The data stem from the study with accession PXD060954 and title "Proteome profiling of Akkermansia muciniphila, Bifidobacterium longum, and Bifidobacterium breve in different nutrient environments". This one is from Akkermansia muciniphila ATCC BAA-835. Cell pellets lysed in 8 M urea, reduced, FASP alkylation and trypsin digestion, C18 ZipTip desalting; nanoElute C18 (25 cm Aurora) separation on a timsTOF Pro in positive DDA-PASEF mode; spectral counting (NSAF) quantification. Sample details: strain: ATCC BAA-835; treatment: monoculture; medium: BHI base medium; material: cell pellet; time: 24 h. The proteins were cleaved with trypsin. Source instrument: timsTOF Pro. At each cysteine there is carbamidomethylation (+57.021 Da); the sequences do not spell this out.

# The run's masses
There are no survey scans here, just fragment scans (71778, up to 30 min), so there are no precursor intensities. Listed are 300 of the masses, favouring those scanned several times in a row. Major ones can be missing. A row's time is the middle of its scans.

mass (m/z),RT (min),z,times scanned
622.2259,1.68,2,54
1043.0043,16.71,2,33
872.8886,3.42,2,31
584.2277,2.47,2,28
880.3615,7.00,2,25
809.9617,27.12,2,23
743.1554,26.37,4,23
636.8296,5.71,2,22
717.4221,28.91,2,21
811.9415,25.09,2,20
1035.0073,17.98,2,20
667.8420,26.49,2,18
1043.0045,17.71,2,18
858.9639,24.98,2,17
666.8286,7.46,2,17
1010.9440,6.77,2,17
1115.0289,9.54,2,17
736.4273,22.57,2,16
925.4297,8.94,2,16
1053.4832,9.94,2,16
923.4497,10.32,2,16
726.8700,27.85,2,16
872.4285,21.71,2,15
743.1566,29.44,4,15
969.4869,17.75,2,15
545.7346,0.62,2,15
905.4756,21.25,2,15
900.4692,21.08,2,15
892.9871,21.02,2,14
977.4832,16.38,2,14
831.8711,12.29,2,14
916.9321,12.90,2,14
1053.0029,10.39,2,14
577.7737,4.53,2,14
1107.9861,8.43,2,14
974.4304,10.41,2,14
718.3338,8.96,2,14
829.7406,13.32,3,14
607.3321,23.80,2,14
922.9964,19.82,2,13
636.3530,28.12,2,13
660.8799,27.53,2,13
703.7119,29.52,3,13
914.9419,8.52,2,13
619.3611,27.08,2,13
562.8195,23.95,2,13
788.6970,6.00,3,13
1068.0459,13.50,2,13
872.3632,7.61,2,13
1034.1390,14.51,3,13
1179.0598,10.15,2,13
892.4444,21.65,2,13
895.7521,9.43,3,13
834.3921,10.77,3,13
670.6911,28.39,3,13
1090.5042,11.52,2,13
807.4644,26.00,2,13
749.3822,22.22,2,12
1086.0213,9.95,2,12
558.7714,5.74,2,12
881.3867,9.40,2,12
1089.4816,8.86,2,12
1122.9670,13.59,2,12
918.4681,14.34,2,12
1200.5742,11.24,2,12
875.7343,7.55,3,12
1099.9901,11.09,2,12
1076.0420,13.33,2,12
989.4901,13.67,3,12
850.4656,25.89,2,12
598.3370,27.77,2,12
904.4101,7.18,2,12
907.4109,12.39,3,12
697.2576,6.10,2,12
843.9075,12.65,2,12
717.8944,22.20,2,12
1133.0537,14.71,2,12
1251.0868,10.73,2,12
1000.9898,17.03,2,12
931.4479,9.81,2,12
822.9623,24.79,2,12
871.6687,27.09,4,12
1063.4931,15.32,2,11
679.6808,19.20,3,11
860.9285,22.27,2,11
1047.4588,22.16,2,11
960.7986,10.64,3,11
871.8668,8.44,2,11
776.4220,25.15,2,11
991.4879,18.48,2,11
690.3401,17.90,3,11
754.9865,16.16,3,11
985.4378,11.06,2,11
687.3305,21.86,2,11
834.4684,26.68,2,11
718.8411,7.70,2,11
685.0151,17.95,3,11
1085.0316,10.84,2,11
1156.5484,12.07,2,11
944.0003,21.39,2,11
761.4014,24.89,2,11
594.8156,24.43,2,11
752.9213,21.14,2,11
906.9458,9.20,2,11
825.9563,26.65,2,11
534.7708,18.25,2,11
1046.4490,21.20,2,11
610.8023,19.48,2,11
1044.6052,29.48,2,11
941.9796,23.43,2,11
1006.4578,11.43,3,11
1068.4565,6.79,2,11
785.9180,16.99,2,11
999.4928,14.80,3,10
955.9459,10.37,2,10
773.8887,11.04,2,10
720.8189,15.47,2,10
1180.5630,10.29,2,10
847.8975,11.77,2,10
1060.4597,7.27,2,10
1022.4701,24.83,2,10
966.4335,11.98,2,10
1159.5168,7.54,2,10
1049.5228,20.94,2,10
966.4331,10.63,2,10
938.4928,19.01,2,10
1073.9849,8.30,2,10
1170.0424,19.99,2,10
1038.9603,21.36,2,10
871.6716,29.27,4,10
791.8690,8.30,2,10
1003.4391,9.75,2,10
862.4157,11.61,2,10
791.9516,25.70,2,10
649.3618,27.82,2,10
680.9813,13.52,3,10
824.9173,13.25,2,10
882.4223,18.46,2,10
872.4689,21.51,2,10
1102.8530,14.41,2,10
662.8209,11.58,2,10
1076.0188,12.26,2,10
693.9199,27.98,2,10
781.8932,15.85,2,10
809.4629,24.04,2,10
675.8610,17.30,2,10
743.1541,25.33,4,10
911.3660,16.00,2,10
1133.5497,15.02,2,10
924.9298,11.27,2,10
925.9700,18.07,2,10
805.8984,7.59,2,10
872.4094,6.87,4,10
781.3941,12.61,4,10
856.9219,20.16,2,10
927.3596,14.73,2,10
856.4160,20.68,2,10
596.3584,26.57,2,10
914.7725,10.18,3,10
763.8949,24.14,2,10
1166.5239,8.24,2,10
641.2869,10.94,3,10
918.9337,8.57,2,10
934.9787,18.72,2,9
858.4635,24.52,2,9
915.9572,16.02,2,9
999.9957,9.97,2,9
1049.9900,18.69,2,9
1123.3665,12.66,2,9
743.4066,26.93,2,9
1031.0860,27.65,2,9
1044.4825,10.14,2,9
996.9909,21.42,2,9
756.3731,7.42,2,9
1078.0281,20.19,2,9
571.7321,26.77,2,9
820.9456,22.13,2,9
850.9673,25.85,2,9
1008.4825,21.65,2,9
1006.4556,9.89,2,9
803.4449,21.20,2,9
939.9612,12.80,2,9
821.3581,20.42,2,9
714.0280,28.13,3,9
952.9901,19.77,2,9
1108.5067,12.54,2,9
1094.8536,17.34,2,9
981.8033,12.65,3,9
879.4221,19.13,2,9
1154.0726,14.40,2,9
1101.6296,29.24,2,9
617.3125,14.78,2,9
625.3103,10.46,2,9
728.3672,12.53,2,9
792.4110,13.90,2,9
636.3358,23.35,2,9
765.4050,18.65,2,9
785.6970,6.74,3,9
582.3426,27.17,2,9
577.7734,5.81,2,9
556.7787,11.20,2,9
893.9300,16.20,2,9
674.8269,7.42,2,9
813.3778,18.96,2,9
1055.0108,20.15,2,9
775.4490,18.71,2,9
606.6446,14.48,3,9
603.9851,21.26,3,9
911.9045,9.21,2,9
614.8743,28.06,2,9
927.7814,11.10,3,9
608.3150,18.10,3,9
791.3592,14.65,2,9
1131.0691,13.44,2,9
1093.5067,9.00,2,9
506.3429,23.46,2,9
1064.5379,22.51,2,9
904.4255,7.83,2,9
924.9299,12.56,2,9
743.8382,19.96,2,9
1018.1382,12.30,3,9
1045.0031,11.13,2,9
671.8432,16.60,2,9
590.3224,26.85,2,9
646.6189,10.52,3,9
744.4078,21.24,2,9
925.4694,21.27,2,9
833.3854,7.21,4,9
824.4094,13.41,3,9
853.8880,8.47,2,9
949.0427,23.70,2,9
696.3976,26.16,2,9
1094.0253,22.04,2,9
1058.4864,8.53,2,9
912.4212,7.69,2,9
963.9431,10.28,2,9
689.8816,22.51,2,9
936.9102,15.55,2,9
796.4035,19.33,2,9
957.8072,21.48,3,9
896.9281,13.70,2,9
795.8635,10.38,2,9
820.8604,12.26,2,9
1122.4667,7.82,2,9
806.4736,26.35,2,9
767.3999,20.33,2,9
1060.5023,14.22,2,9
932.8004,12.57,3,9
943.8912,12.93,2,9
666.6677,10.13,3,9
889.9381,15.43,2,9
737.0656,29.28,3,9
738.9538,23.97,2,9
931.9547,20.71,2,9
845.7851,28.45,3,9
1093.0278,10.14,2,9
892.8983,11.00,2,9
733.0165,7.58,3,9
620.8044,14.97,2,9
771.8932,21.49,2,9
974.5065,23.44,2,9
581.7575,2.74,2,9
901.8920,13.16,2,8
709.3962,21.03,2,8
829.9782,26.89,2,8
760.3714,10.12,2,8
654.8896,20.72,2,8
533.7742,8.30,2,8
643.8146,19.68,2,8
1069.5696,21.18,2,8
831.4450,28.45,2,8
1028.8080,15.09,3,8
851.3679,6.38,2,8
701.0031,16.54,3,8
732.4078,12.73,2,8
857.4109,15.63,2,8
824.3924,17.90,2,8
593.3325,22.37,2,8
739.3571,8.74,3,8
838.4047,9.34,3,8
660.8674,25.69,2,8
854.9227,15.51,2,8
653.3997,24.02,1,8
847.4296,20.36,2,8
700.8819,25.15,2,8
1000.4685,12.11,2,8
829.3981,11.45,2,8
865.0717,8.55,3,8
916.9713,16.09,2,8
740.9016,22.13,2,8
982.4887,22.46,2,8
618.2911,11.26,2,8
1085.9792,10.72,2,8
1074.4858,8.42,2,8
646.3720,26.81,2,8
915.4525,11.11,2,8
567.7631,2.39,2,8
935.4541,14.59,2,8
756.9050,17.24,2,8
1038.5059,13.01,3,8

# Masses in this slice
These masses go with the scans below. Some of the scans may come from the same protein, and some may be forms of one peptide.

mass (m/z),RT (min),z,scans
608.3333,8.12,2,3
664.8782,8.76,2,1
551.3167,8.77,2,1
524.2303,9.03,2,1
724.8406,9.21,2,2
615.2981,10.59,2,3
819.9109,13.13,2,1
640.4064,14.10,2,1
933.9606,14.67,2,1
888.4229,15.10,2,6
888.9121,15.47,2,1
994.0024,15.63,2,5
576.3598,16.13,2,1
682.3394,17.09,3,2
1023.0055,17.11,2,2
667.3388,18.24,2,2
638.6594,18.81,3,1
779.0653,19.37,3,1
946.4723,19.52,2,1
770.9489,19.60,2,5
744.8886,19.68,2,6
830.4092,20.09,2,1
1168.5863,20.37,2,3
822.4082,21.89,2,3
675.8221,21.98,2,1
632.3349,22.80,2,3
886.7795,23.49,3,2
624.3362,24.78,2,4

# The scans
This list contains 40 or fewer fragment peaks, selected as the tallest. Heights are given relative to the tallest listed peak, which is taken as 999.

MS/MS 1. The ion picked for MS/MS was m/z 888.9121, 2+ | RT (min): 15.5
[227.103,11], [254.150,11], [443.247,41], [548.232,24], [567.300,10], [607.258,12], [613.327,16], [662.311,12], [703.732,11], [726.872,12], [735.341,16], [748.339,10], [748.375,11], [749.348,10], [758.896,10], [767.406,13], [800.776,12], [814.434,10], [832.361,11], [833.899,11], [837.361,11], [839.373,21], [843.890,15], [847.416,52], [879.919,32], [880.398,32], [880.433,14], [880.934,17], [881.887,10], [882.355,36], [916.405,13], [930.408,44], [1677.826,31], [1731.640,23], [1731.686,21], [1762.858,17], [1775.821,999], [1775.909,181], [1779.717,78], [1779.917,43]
Fragment matches: -
Rank 1: none found

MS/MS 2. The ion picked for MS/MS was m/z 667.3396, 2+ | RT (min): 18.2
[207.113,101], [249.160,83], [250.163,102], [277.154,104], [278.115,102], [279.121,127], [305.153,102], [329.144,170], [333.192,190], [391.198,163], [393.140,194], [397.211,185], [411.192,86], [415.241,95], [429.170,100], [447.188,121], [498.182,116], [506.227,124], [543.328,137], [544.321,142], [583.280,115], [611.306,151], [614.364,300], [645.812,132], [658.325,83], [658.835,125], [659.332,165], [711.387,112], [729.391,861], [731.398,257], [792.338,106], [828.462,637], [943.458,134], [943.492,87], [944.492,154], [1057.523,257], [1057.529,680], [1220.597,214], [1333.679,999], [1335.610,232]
Fragment matches: a2 (249.16), b2 (277.15), int YN (278.12), int NDV (329.14), y2 (333.19), b3 (391.20), int YND (393.14), int DAPL (397.21), b4 (506.23), y4 (543.33), y5 (614.36), parent-NH3++ (658.84), parent-NH3++ isotope (659.33), y6-H2O (711.39), y6 (729.39), y7 (828.46), y8 (943.49), y9 (1057.53), y10 (1220.60), parent (1333.68)
Rank 1: IYNDVDAPLWK - very strong
Source protein: Glycoside hydrolase family 31 (Amuc_1008, B2UQU9)

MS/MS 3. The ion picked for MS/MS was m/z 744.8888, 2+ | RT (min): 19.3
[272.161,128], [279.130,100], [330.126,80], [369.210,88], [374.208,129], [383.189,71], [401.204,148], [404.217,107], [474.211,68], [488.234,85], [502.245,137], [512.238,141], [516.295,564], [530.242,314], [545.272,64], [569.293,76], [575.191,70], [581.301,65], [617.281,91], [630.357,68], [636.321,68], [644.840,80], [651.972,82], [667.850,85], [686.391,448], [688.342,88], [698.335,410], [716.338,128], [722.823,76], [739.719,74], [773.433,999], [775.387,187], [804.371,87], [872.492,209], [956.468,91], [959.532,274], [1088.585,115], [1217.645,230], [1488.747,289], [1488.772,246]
Fragment matches: b3 (272.16), int AEE (330.13), b4-H2O (383.19), b4 (401.20), b5-H2O (512.24), y4 (516.30), b5 (530.24), b6 (617.28), y12-NH3++ (636.32), y12++ (644.84), y6 (686.39), b7-H2O (698.34), b7 (716.34), y7 (773.43), y8 (872.49), y9 (959.53), y10 (1088.59), parent (1488.77)
Rank 1: SIAEESVSGLPMIR - very strong
Source protein: Glycoside hydrolase family 31 (Amuc_1008, B2UQU9)

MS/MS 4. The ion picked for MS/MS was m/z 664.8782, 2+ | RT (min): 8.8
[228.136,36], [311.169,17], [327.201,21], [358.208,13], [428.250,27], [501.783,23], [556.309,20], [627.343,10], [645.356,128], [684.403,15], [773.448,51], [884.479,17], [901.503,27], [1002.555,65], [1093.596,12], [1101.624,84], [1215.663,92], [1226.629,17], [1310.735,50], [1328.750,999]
Fragment matches: b2 (228.14), b3 (327.20), int TQK (358.21), b4 (428.25), y10++ (501.78), b5 (556.31), y7-H2O (627.34), y7 (645.36), b6 (684.40), y8 (773.45), y9-NH3 (884.48), y9 (901.50), y10 (1002.56), b11-H2O (1093.60), y11 (1101.62), y12 (1215.66), parent (1328.75)
Rank 1: INVTQKPSGVSAK - very strong
Source protein: Glycoside hydrolase family 31 (Amuc_1008, B2UQU9)

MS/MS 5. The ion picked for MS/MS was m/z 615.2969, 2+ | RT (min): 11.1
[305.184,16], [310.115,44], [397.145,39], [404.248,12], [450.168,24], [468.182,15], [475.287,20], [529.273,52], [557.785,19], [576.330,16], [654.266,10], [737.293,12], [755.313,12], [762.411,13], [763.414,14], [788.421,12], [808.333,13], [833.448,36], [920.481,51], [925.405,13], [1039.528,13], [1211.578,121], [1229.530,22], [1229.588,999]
Fragment matches: y3 (305.18), b3 (310.12), b4 (397.15), y4 (404.25), b5-H2O (450.17), b5 (468.18), y5 (475.29), y10++ (529.27), y11++ (557.79), y6 (576.33), b6 (654.27), b7-H2O (737.29), b7 (755.31), y7 (762.41), b8-H2O (808.33), y8 (833.45), y9 (920.48), b9 (925.41), y10-H2O (1039.53), parent (1229.59)
Rank 1: DGHSAWTAVSAK - very strong
Source protein: Glycoside hydrolase family 31 (Amuc_1008, B2UQU9)

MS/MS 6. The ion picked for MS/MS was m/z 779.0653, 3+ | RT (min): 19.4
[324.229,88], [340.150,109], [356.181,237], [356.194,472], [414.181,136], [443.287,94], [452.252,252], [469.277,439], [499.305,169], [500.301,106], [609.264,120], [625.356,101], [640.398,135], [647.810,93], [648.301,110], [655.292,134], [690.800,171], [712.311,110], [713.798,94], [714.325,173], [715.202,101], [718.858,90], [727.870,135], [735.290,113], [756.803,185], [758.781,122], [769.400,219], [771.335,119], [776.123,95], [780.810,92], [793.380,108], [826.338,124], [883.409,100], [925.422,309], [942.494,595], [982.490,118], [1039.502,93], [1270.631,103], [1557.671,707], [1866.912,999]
Fragment matches: int IIP (324.23), b4 (356.19), int PMAN (414.18), b5-NH3 (452.25), b5 (469.28), y4 (499.31), y13-NH3++ (718.86), y8 (942.49), y17 (1866.91)
Rank 1: NGAIIPMANPSNNVSEINPNLR - weak
Source protein: Glycoside hydrolase family 31 (Amuc_1008, B2UQU9), if the peptide is right

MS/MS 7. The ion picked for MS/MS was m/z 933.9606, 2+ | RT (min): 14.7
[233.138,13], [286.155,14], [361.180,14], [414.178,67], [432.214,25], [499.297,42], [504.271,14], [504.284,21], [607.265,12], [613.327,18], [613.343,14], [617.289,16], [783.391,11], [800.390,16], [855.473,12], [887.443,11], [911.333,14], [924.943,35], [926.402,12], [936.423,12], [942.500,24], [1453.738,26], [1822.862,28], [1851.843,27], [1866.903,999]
Fragment matches: b4 (414.18), y4 (499.30), y5 (613.34), y7 (855.47), parent-H2O++ (924.94), y8 (942.50), y13 (1453.74), parent (1866.90)
Rank 1: PMANPSNNVSEINPNLR - strong
Source protein: Glycoside hydrolase family 31 (Amuc_1008, B2UQU9)

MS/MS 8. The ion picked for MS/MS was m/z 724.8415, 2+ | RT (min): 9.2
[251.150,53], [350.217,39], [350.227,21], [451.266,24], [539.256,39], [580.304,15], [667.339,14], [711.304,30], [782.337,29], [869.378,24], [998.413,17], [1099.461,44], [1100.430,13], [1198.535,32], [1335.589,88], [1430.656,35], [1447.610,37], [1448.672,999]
Fragment matches: b2 (251.15), b3 (350.22), b4 (451.27), y5 (539.26), b5 (580.30), b6 (667.34), y7 (711.30), y8 (782.34), y9 (869.38), y10 (998.41), y11 (1099.46), y12 (1198.54), y13 (1335.59), parent (1448.67)
Rank 1: LHVTESAGDYGSGR - very strong
Source protein: Glycoside hydrolase family 31 (Amuc_1008, B2UQU9)

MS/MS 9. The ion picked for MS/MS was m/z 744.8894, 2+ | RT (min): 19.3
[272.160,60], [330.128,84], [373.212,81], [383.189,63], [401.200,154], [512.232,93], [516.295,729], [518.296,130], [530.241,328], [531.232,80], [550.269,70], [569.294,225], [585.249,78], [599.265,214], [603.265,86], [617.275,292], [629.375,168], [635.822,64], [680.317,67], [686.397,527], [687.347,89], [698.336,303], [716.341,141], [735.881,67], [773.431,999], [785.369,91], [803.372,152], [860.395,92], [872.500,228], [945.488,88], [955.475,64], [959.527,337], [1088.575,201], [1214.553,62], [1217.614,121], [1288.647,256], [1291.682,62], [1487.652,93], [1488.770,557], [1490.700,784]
Same precursor as scan 3 and at about the same time. Shared peaks include that scan's b6, b7, y4, y6, y7, y8, y9 and y10.
Fragment matches: b3 (272.16), int AEE (330.13), b4-H2O (383.19), b4 (401.20), b5-H2O (512.23), y4 (516.30), b5 (530.24), b6-H2O (599.27), b6 (617.28), y5 (629.38), y12-H2O++ (635.82), y6 (686.40), b7-H2O (698.34), b7 (716.34), parent-H2O++ (735.88), y7 (773.43), b8-H2O (785.37), b8 (803.37), b9 (860.40), y8 (872.50), b10-H2O (955.48), y9 (959.53), y10 (1088.58), y11 (1217.61), y12 (1288.65), parent (1488.77)
Rank 1: SIAEESVSGLPMIR - very strong
Source protein: Glycoside hydrolase family 31 (Amuc_1008, B2UQU9)

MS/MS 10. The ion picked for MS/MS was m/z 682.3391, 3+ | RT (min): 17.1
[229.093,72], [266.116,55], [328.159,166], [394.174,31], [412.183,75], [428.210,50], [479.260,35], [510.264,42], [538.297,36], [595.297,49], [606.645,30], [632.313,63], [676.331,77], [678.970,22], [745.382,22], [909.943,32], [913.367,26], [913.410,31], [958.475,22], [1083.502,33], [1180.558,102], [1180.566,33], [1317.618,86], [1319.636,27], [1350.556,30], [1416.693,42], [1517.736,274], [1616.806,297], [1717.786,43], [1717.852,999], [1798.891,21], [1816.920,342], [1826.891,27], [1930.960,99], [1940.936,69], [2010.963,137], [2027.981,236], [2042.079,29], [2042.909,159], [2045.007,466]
Fragment matches: b2 (229.09), b3 (328.16), b4-NH3 (412.18), y4 (479.26), b5-H2O (510.26), parent-H2O+++ (676.33), y8 (913.41), y10 (1083.50), y11 (1180.57), y12 (1317.62), y13 (1416.69), y14 (1517.74), y15 (1616.81), y16 (1717.85), y17-H2O (1798.89), y17 (1816.92), y18 (1930.96), parent (2045.01)
Rank 1: NNVTVTVHPAVGDFDGFQK - very strong
Source protein: Glycoside hydrolase family 31 (Amuc_1008, B2UQU9)

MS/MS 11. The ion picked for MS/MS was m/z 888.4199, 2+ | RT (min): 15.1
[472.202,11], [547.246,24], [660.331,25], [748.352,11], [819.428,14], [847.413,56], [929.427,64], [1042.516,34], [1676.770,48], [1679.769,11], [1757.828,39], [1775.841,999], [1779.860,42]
Fragment matches: y5 (547.25), y6 (660.33), a8 (819.43), b8 (847.41), y9 (929.43), y10 (1042.52), y16 (1676.77), parent (1775.84)
Rank 1: VPGTESYLPGDINNDGK - strong
Source protein: Glycoside hydrolase family 31 (Amuc_1008, B2UQU9)

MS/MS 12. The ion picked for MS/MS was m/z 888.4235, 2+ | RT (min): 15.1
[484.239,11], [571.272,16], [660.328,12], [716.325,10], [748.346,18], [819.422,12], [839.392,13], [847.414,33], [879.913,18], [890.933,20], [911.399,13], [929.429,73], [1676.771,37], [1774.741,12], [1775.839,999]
Same precursor as scan 11 and at about the same time. The peaks in common include scan 11's b8, y6, y9 and y16.
Fragment matches: b5 (484.24), b6 (571.27), y6 (660.33), b7-H2O (716.33), a8 (819.42), b8 (847.41), parent-NH3++ (879.91), y9 (929.43), y16 (1676.77), parent (1775.84)
Rank 1: VPGTESYLPGDINNDGK - strong
Source protein: Glycoside hydrolase family 31 (Amuc_1008, B2UQU9)

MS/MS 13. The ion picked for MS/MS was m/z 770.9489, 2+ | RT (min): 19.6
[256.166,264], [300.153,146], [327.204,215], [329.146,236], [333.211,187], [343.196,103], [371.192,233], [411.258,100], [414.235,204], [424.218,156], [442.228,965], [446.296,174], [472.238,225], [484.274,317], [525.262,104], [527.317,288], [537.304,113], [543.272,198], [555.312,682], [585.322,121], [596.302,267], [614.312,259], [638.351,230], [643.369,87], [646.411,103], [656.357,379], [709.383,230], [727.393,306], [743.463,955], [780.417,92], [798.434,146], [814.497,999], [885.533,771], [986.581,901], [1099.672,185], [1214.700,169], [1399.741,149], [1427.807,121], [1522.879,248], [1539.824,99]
Fragment matches: b3 (256.17), int ADI (300.15), b4 (327.20), int AAAD (329.15), y3 (333.21), int AADI (371.19), int PTVL (411.26), a5 (414.24), b5-H2O (424.22), b5 (442.23), y4 (446.30), a6 (527.32), b6-H2O (537.30), b6 (555.31), b7-H2O (638.35), y13++ (643.37), y6 (646.41), b7 (656.36), b8-H2O (709.38), b8 (727.39), y7 (743.46), b9-H2O (780.42), b9 (798.43), y8 (814.50), y9 (885.53), y10 (986.58), y11 (1099.67), y12 (1214.70), y15 (1427.81)
Rank 1: LAAADITAAPTVLSVK - very strong
Source protein: Glycoside hydrolase family 31 (Amuc_1008, B2UQU9)

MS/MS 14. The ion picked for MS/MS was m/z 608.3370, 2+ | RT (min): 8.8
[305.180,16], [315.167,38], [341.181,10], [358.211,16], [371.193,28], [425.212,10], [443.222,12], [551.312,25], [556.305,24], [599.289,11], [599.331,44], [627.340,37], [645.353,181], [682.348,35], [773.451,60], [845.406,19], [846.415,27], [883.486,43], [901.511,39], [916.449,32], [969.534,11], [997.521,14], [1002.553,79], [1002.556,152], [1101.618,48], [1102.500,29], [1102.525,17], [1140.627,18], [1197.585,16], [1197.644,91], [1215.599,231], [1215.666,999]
Against scan 4, this peptide measures about 113.08 Da lighter. Shared peaks include that scan's y7, y8, y9, y10 and y11. Moved by the same mass: scan 4's b4 to 315.17 (b3 here), b5 to 443.22 (b4 here).
Fragment matches: y3 (305.18), b3 (315.17), int PSGV (341.18), b4-H2O (425.21), b4 (443.22), y11++ (551.31), parent-H2O++ (599.33), y7-H2O (627.34), y7 (645.35), y8 (773.45), y9-H2O (883.49), y9 (901.51), y10 (1002.56), y11 (1101.62), parent (1215.67)
Rank 1: NVTQKPSGVSAK - very strong
Source protein: Glycoside hydrolase family 31 (Amuc_1008, B2UQU9)

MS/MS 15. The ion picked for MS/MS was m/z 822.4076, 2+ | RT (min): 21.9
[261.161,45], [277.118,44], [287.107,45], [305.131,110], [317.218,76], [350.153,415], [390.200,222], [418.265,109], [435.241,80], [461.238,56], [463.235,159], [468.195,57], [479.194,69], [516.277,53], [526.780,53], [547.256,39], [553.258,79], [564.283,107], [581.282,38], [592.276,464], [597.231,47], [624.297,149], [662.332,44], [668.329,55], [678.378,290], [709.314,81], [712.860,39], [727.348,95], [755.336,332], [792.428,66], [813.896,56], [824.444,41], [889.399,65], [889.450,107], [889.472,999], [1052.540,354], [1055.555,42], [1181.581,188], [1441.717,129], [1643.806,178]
Fragment matches: int FL (261.16), y3 (317.22), b3 (350.15), int FLE (390.20), y4 (418.27), a4 (435.24), b4 (463.24), y9++ (526.78), a5 (564.28), b5 (592.28), y6 (678.38), y12-NH3++ (712.86), a6 (727.35), b6 (755.34), y7 (792.43), parent-NH3++ (813.90), y8 (889.47), y9 (1052.54), y10 (1181.58), y12 (1441.72), parent (1643.81)
Rank 1: AMFLEYPNPYTLGK - very strong
Source protein: Glycoside hydrolase family 31 (Amuc_1008, B2UQU9)

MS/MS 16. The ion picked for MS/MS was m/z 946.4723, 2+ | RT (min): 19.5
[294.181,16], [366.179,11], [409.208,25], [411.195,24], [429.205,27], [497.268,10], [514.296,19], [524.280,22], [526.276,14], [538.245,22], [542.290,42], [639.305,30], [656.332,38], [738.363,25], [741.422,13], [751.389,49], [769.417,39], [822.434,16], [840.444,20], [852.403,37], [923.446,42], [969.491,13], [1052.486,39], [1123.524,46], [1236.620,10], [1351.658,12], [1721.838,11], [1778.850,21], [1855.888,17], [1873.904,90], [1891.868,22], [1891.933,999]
Fragment matches: y2 (294.18), y3 (409.21), b5-H2O (411.20), b5 (429.21), a6 (514.30), b6-H2O (524.28), y4 (538.25), b6 (542.29), b7-NH3 (639.31), b7 (656.33), y6 (738.36), a8 (741.42), b8 (769.42), b9-H2O (822.43), b9 (840.44), y7 (852.40), y8 (923.45), b10 (969.49), y9 (1052.49), y10 (1123.52), y11 (1236.62), y16 (1721.84), y17 (1778.85), parent (1891.93)
Rank 1: IGGNSINLAEANSLEDFK - very strong
Source protein: Glycoside hydrolase family 31 (Amuc_1008, B2UQU9)

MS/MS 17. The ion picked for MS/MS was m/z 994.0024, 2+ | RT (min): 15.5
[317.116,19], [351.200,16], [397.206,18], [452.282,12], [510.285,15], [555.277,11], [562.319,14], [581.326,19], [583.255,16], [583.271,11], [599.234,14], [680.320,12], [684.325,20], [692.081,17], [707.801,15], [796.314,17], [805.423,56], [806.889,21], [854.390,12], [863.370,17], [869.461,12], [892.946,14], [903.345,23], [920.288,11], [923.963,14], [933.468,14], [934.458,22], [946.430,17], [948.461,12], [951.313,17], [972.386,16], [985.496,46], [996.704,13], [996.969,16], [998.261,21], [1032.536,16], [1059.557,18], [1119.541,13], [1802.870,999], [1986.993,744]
Fragment matches: int PGIE (397.21), b5 (452.28), y6 (562.32), b6 (581.33), int PGIEGE (583.27), y18-H2O++ (892.95), y9 (933.47), parent-NH3++ (985.50), y10 (1032.54), y18 (1802.87), parent (1986.99)
Rank 1: AIPGIEGETSVENQGSSLAK - moderate
Source protein: Glycoside hydrolase family 31 (Amuc_1008, B2UQU9), if the peptide is right

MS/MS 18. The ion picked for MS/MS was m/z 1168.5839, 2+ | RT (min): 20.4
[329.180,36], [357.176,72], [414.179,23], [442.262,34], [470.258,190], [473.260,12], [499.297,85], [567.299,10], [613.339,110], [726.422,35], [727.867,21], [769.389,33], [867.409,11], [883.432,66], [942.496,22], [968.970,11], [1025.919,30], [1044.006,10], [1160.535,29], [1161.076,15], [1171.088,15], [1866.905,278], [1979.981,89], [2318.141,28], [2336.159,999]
Against scan 7, this peptide measures about 469.25 Da heavier. Recurring here: that scan's y4, y5 and y8. Shifted by that mass: that scan's b4 to 883.43 (b9 here).
Fragment matches: a4 (329.18), b4 (357.18), int PMAN (414.18), a5 (442.26), b5 (470.26), y4 (499.30), y5 (613.34), y6 (726.42), b8 (769.39), b9 (883.43), y8 (942.50), y17 (1866.91), y18 (1979.98), parent (2336.16)
Rank 1: N(deam)GAIIPMANPSNNVSEINPNLR - strong
Source protein: Glycoside hydrolase family 31 (Amuc_1008, B2UQU9)

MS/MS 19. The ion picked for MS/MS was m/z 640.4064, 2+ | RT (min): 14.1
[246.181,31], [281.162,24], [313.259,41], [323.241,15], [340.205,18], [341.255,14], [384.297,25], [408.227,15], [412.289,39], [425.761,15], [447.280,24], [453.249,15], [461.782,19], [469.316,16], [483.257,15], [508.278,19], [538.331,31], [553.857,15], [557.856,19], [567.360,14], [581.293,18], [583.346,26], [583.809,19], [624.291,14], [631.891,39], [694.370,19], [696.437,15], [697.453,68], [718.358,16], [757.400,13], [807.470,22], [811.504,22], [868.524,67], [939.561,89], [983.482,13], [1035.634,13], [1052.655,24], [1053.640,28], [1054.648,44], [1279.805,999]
Fragment matches: y2 (246.18), a3 (313.26), b3-H2O (323.24), b3 (341.26), a4 (384.30), b4 (412.29), int NPQL (453.25), b5 (469.32), b11++ (567.36), b6 (583.35), parent-NH3++ (631.89), y6 (697.45), y7 (811.50), y8 (868.52), y9 (939.56), y10-NH3 (1035.63), y10 (1052.66), parent (1279.81)
Rank 1: KVIAGNPQLLVK - very strong
Source protein: Glycoside hydrolase family 31 (Amuc_1008, B2UQU9)

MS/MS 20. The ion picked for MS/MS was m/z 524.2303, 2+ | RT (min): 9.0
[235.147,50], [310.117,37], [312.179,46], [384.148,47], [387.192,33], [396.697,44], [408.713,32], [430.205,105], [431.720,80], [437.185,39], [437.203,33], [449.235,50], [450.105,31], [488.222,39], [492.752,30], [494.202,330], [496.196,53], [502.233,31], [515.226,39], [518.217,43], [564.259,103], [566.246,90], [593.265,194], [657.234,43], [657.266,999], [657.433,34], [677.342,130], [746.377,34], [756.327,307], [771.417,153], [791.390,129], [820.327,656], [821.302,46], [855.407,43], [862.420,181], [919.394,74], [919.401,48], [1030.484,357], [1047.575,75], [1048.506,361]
Fragment matches: y4-CH4SO (430.21), y3 (437.19), y4 (494.20), parent-H2O++ (515.23), b6-H2O (593.27), y5 (657.27), y6-CH4SO (756.33), y6 (820.33), y7 (919.40)
Rank 1: GAVYYGM(ox)DR - very strong
Source protein: Glycoside hydrolase family 31 (Amuc_1008, B2UQU9)

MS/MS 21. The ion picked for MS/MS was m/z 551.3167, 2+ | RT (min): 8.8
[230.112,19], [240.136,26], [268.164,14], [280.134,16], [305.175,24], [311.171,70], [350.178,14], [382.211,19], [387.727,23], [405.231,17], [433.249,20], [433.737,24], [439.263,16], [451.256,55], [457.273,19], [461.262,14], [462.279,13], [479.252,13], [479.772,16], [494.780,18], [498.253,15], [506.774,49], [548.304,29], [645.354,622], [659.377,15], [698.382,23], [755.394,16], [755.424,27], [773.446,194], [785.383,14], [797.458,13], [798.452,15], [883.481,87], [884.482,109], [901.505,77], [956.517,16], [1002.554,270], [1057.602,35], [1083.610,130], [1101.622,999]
Compared with scan 14, this peptide measures about 114.04 Da lighter. Recurring here: that scan's y7, y8, y9 and y10.
Fragment matches: int TQ (230.11), b3-H2O (311.17), b9-H2O++ (433.74), b4-H2O (439.26), y9++ (451.26), b4 (457.27), y6 (548.30), y7 (645.35), b7 (698.38), y8 (773.45), b8 (797.46), b9 (884.48), y9 (901.51), y10 (1002.55), parent (1101.62)
Rank 1: VTQKPSGVSAK - very strong
Source protein: Glycoside hydrolase family 31 (Amuc_1008, B2UQU9)

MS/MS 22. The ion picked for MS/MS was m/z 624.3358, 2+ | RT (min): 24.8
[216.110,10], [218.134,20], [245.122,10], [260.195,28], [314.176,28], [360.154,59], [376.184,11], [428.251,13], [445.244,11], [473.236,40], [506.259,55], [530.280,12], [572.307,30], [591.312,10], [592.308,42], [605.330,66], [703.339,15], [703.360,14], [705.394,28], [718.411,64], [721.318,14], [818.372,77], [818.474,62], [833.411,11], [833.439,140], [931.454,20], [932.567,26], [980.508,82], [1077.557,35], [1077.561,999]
Fragment matches: y2 (260.20), int PFD (360.15), int FDL (376.18), int PFDL (473.24), y4 (506.26), y9-H2O++ (530.28), int PFDLV (572.31), y5 (605.33), y6 (718.41), y7 (833.44), y8 (980.51), y9 (1077.56)
Rank 1: AVPFDLVMDLK - very strong
Source protein: Glycoside hydrolase family 31 (Amuc_1008, B2UQU9)

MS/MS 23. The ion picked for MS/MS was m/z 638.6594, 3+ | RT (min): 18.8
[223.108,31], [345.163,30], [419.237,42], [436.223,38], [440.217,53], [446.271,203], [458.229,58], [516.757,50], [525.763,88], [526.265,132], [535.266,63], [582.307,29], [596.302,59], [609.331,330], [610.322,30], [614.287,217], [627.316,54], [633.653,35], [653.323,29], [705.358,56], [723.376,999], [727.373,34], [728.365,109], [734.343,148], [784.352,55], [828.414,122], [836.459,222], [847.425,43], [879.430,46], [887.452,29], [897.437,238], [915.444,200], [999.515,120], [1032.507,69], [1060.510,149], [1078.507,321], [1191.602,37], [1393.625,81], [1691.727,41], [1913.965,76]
Fragment matches: y4 (446.27), b8++ (458.23), y9-NH3++ (535.27), b10++ (596.30), y5 (609.33), b5 (614.29), b11++ (653.32), y6-H2O (705.36), y6 (723.38), b6 (727.37), b7 (828.41), y7 (836.46), a8 (887.45), b8-H2O (897.44), b8 (915.44), y8 (999.52), b9-H2O (1060.51), b9 (1078.51), b10 (1191.60), parent (1913.97)
Rank 1: IDRNDLTSYINYTGLR - very strong
Source protein: Glycoside hydrolase family 31 (Amuc_1008, B2UQU9)

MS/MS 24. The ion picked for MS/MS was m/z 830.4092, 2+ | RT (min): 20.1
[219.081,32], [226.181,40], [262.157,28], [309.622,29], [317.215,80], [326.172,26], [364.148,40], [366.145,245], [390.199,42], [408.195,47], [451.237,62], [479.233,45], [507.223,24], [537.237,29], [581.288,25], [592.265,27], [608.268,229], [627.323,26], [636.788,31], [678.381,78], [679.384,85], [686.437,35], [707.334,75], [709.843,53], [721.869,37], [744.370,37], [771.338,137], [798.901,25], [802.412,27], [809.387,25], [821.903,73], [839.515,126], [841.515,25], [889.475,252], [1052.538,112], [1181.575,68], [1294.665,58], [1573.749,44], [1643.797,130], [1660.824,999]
Compared with scan 15, the neutral mass is about 16.00 Da heavier. Recurring here: that scan's y3, y6, y8, y9 and y10. Moved by the same mass: scan 15's b4 to 479.23, b5 to 608.27, b6 to 771.34.
Fragment matches: b2 (219.08), y3 (317.22), b3 (366.15), int FLE (390.20), int M(ox)FL (408.20), a4 (451.24), b4 (479.23), int M(ox)FLE (537.24), b5 (608.27), y6 (678.38), b6-CH4SO (707.33), b6 (771.34), parent-NH3++ (821.90), y8 (889.48), y9 (1052.54), y10 (1181.58), y11 (1294.67)
Rank 1: AM(ox)FLEYPNPYTLGK - very strong
Source protein: Glycoside hydrolase family 31 (Amuc_1008, B2UQU9)

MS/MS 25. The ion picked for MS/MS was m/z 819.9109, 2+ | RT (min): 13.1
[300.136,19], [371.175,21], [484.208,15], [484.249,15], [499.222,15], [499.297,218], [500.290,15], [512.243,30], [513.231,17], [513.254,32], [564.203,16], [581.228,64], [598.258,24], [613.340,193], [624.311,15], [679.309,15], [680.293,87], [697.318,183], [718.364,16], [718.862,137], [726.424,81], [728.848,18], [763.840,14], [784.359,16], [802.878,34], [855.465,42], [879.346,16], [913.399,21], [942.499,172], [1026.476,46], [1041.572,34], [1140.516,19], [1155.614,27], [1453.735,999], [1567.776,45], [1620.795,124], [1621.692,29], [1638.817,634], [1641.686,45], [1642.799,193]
Relative to scan 7, this peptide measures about 228.10 Da lighter. Shared peaks include scan 7's y4, y5, y7, y8 and y13.
Fragment matches: b5 (484.21), y4 (499.30), int PSNNV (512.24), b6-NH3 (581.23), b6 (598.26), y5 (613.34), b7-H2O (679.31), b7-NH3 (680.29), b7 (697.32), y13-H2O++ (718.36), y13-NH3++ (718.86), y6 (726.42), b8 (784.36), y7 (855.47), b9 (913.40), y8 (942.50), b10 (1026.48), y9 (1041.57), b11 (1140.52), y10 (1155.61), y13 (1453.74), y14 (1567.78), parent (1638.82)
Rank 1: ANPSNNVSEINPNLR - very strong
Source protein: Glycoside hydrolase family 31 (Amuc_1008, B2UQU9)

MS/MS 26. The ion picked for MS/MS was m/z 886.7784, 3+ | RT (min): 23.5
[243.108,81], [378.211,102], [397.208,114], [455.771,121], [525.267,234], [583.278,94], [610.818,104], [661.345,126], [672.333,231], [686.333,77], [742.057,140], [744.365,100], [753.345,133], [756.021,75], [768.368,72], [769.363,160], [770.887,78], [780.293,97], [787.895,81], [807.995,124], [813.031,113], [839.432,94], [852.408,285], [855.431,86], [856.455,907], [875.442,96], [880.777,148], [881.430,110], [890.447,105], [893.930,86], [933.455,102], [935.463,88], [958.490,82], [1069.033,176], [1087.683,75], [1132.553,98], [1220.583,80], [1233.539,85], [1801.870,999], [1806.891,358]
Fragment matches: b4-H2O (378.21), int PGIE (397.21), b5 (525.27), y12++ (610.82), b6 (672.33), y15++ (768.37), b8-NH3 (839.43), b8 (856.46), parent-H2O+++ (880.78), y9 (933.46), y19++ (958.49)
Rank 1: ANPLEFAIPGIEGETSVENQGSSLAK - strong
Source protein: Glycoside hydrolase family 31 (Amuc_1008, B2UQU9)

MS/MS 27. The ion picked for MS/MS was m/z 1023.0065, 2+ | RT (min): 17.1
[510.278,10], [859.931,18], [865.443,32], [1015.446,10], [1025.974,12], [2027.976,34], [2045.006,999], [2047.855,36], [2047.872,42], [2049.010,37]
Fragment matches: b8 (865.44), parent (2045.01)
Rank 1: NNVTVTVHPAVGDFDGFQK - weak
Source protein: Glycoside hydrolase family 31 (Amuc_1008, B2UQU9), if the peptide is right

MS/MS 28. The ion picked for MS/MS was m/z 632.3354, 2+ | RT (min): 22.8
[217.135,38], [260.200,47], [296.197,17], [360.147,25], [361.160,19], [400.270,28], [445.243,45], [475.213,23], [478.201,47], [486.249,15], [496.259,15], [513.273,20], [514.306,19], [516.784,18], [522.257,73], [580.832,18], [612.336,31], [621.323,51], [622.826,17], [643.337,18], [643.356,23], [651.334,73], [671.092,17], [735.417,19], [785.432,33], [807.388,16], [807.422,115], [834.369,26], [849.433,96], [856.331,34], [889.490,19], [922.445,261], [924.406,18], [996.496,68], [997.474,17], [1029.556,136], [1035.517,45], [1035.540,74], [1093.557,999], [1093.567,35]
Relative to scan 22, the neutral mass is about 16.00 Da heavier. Recurring here: that scan's y2. Shifted by that mass: that scan's y4 to 522.26, y5 to 621.32, y7 to 849.43, y8 to 996.50, y9 to 1093.56.
Fragment matches: y2 (260.20), y4 (522.26), y5 (621.32), b6 (643.34), y7-CH4SO (785.43), y7 (849.43), y8 (996.50), y9-CH4SO (1029.56), y9 (1093.56)
Rank 1: AVPFDLVM(ox)DLK - very strong
Source protein: Glycoside hydrolase family 31 (Amuc_1008, B2UQU9)

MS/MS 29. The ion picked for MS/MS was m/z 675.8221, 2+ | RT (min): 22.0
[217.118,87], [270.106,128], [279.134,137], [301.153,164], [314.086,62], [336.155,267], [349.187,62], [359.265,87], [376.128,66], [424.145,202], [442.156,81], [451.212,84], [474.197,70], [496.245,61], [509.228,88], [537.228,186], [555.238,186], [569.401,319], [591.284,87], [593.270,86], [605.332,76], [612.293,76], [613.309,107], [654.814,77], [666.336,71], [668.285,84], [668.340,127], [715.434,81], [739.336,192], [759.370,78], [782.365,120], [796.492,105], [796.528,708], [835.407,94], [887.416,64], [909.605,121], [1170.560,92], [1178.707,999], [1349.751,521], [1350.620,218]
Fragment matches: y2 (279.13), b3 (301.15), y3 (336.16), y5 (612.29), b6 (739.34), y6 (759.37), b7-NH3 (835.41), y7 (887.42)
Rank 1: ATQYQFLYGPY - very strong
Source protein: Glycoside hydrolase family 31 (Amuc_1008, B2UQU9)

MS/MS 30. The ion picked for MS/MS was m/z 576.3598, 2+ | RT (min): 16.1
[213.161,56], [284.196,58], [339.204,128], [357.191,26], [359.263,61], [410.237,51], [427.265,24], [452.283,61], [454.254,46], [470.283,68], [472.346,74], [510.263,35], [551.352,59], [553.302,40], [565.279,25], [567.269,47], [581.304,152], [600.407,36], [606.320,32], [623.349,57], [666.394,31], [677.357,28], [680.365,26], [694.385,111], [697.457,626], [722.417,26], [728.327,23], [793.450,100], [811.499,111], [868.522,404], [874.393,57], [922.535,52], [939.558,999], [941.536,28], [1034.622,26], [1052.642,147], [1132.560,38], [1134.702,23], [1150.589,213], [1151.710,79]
Relative to scan 19, this peptide measures about 128.09 Da lighter. Shared peaks include scan 19's y6, y7, y8, y9 and y10. Moved by the same mass: scan 19's b3 to 213.16 (b2 here), b4 to 284.20 (b3 here).
Fragment matches: b2 (213.16), b3 (284.20), int PQL (339.20), y3 (359.26), int PQLL (452.28), y9++ (470.28), y4 (472.35), int PQLLV (551.35), y5 (600.41), b7 (680.37), y6 (697.46), b8 (793.45), y7 (811.50), y8 (868.52), y9-NH3 (922.54), y9 (939.56), y10 (1052.64), parent (1151.71)
Rank 1: VIAGNPQLLVK - very strong
Source protein: Glycoside hydrolase family 31 (Amuc_1008, B2UQU9)

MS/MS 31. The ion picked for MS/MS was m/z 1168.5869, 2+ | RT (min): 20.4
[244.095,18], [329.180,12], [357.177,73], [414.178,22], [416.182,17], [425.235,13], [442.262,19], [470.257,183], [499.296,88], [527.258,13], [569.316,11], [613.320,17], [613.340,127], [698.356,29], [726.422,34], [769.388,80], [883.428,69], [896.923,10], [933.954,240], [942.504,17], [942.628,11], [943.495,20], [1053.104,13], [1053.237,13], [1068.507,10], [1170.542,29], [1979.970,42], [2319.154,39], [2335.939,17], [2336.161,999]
The same precursor as scan 18 and at about the same time. Recurring here: scan 18's b5, b8, b9, y4, y5, y6, y8 and y18.
Fragment matches: b3 (244.10), a4 (329.18), b4 (357.18), int PMAN (414.18), a5 (442.26), b5 (470.26), y4 (499.30), y5 (613.34), b7 (698.36), y6 (726.42), b8 (769.39), b9 (883.43), y17++ (933.95), y8 (942.50), y18 (1979.97), parent (2336.16)
Rank 1: N(deam)GAIIPMANPSNNVSEINPNLR - strong
Source protein: Glycoside hydrolase family 31 (Amuc_1008, B2UQU9)

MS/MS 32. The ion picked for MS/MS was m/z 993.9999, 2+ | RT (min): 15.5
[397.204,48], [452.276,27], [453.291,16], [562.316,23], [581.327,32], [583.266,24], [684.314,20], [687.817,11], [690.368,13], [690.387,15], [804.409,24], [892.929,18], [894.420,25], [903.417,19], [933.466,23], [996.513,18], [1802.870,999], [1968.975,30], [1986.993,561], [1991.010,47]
Fragment matches: int PGIE (397.20), y6 (562.32), b6 (581.33), int PGIEGE (583.27), y7 (690.39), y8 (804.41), y18-H2O++ (892.93), y9 (933.47), y18 (1802.87), parent (1986.99)
Rank 1: AIPGIEGETSVENQGSSLAK - strong
Source protein: Glycoside hydrolase family 31 (Amuc_1008, B2UQU9)

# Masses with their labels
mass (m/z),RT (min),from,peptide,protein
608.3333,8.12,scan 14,NVTQKPSGVSAK,Glycoside hydrolase family 31 (B2UQU9)
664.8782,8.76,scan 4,INVTQKPSGVSAK,Glycoside hydrolase family 31 (B2UQU9)
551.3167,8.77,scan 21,VTQKPSGVSAK,Glycoside hydrolase family 31 (B2UQU9)
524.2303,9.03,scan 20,GAVYYGM(ox)DR,Glycoside hydrolase family 31 (B2UQU9)
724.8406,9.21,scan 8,LHVTESAGDYGSGR,Glycoside hydrolase family 31 (B2UQU9)
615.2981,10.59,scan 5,DGHSAWTAVSAK,Glycoside hydrolase family 31 (B2UQU9)
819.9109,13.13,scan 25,ANPSNNVSEINPNLR,Glycoside hydrolase family 31 (B2UQU9)
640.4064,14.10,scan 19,KVIAGNPQLLVK,Glycoside hydrolase family 31 (B2UQU9)
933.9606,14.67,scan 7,PMANPSNNVSEINPNLR,Glycoside hydrolase family 31 (B2UQU9)
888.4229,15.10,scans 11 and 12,VPGTESYLPGDINNDGK,Glycoside hydrolase family 31 (B2UQU9)
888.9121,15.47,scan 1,unlabelled,-
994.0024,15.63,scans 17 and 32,AIPGIEGETSVENQGSSLAK,Glycoside hydrolase family 31 (B2UQU9)
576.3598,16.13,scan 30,VIAGNPQLLVK,Glycoside hydrolase family 31 (B2UQU9)
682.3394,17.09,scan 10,NNVTVTVHPAVGDFDGFQK,Glycoside hydrolase family 31 (B2UQU9)
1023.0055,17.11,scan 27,NNVTVTVHPAVGDFDGFQK (uncertain),"Glycoside hydrolase family 31 (B2UQU9), if the peptide is right"
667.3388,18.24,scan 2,IYNDVDAPLWK,Glycoside hydrolase family 31 (B2UQU9)
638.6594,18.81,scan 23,IDRNDLTSYINYTGLR,Glycoside hydrolase family 31 (B2UQU9)
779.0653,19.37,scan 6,NGAIIPMANPSNNVSEINPNLR (uncertain),"Glycoside hydrolase family 31 (B2UQU9), if the peptide is right"
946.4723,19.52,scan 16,IGGNSINLAEANSLEDFK,Glycoside hydrolase family 31 (B2UQU9)
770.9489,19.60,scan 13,LAAADITAAPTVLSVK,Glycoside hydrolase family 31 (B2UQU9)
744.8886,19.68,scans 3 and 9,SIAEESVSGLPMIR,Glycoside hydrolase family 31 (B2UQU9)
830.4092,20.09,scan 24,AM(ox)FLEYPNPYTLGK,Glycoside hydrolase family 31 (B2UQU9)
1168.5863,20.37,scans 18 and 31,N(deam)GAIIPMANPSNNVSEINPNLR,Glycoside hydrolase family 31 (B2UQU9)
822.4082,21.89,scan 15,AMFLEYPNPYTLGK,Glycoside hydrolase family 31 (B2UQU9)
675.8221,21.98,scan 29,ATQYQFLYGPY,Glycoside hydrolase family 31 (B2UQU9)
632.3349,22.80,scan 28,AVPFDLVM(ox)DLK,Glycoside hydrolase family 31 (B2UQU9)
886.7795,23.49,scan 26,ANPLEFAIPGIEGETSVENQGSSLAK,Glycoside hydrolase family 31 (B2UQU9)
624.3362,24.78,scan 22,AVPFDLVMDLK,Glycoside hydrolase family 31 (B2UQU9)

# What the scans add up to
- Scans 2, 3, 4, 5, 7, 8, 9, 10, 11, 12, 13, 14, 15, 16, 18, 19, 20, 21, 22, 23, 24, 25, 26, 28, 29, 30, 31 and 32: 23 peptides of Glycoside hydrolase family 31 (Amuc_1008, B2UQU9). These scans cover residues 571-609, 653-663, 670-691, 733-751, 759-789, 816-843, 929-940, 943-968, 986-996, 1020-1028, 1061-1074 and 1081-1113 of its 1311 residues. Scans 6, 17 and 27 may belong here too.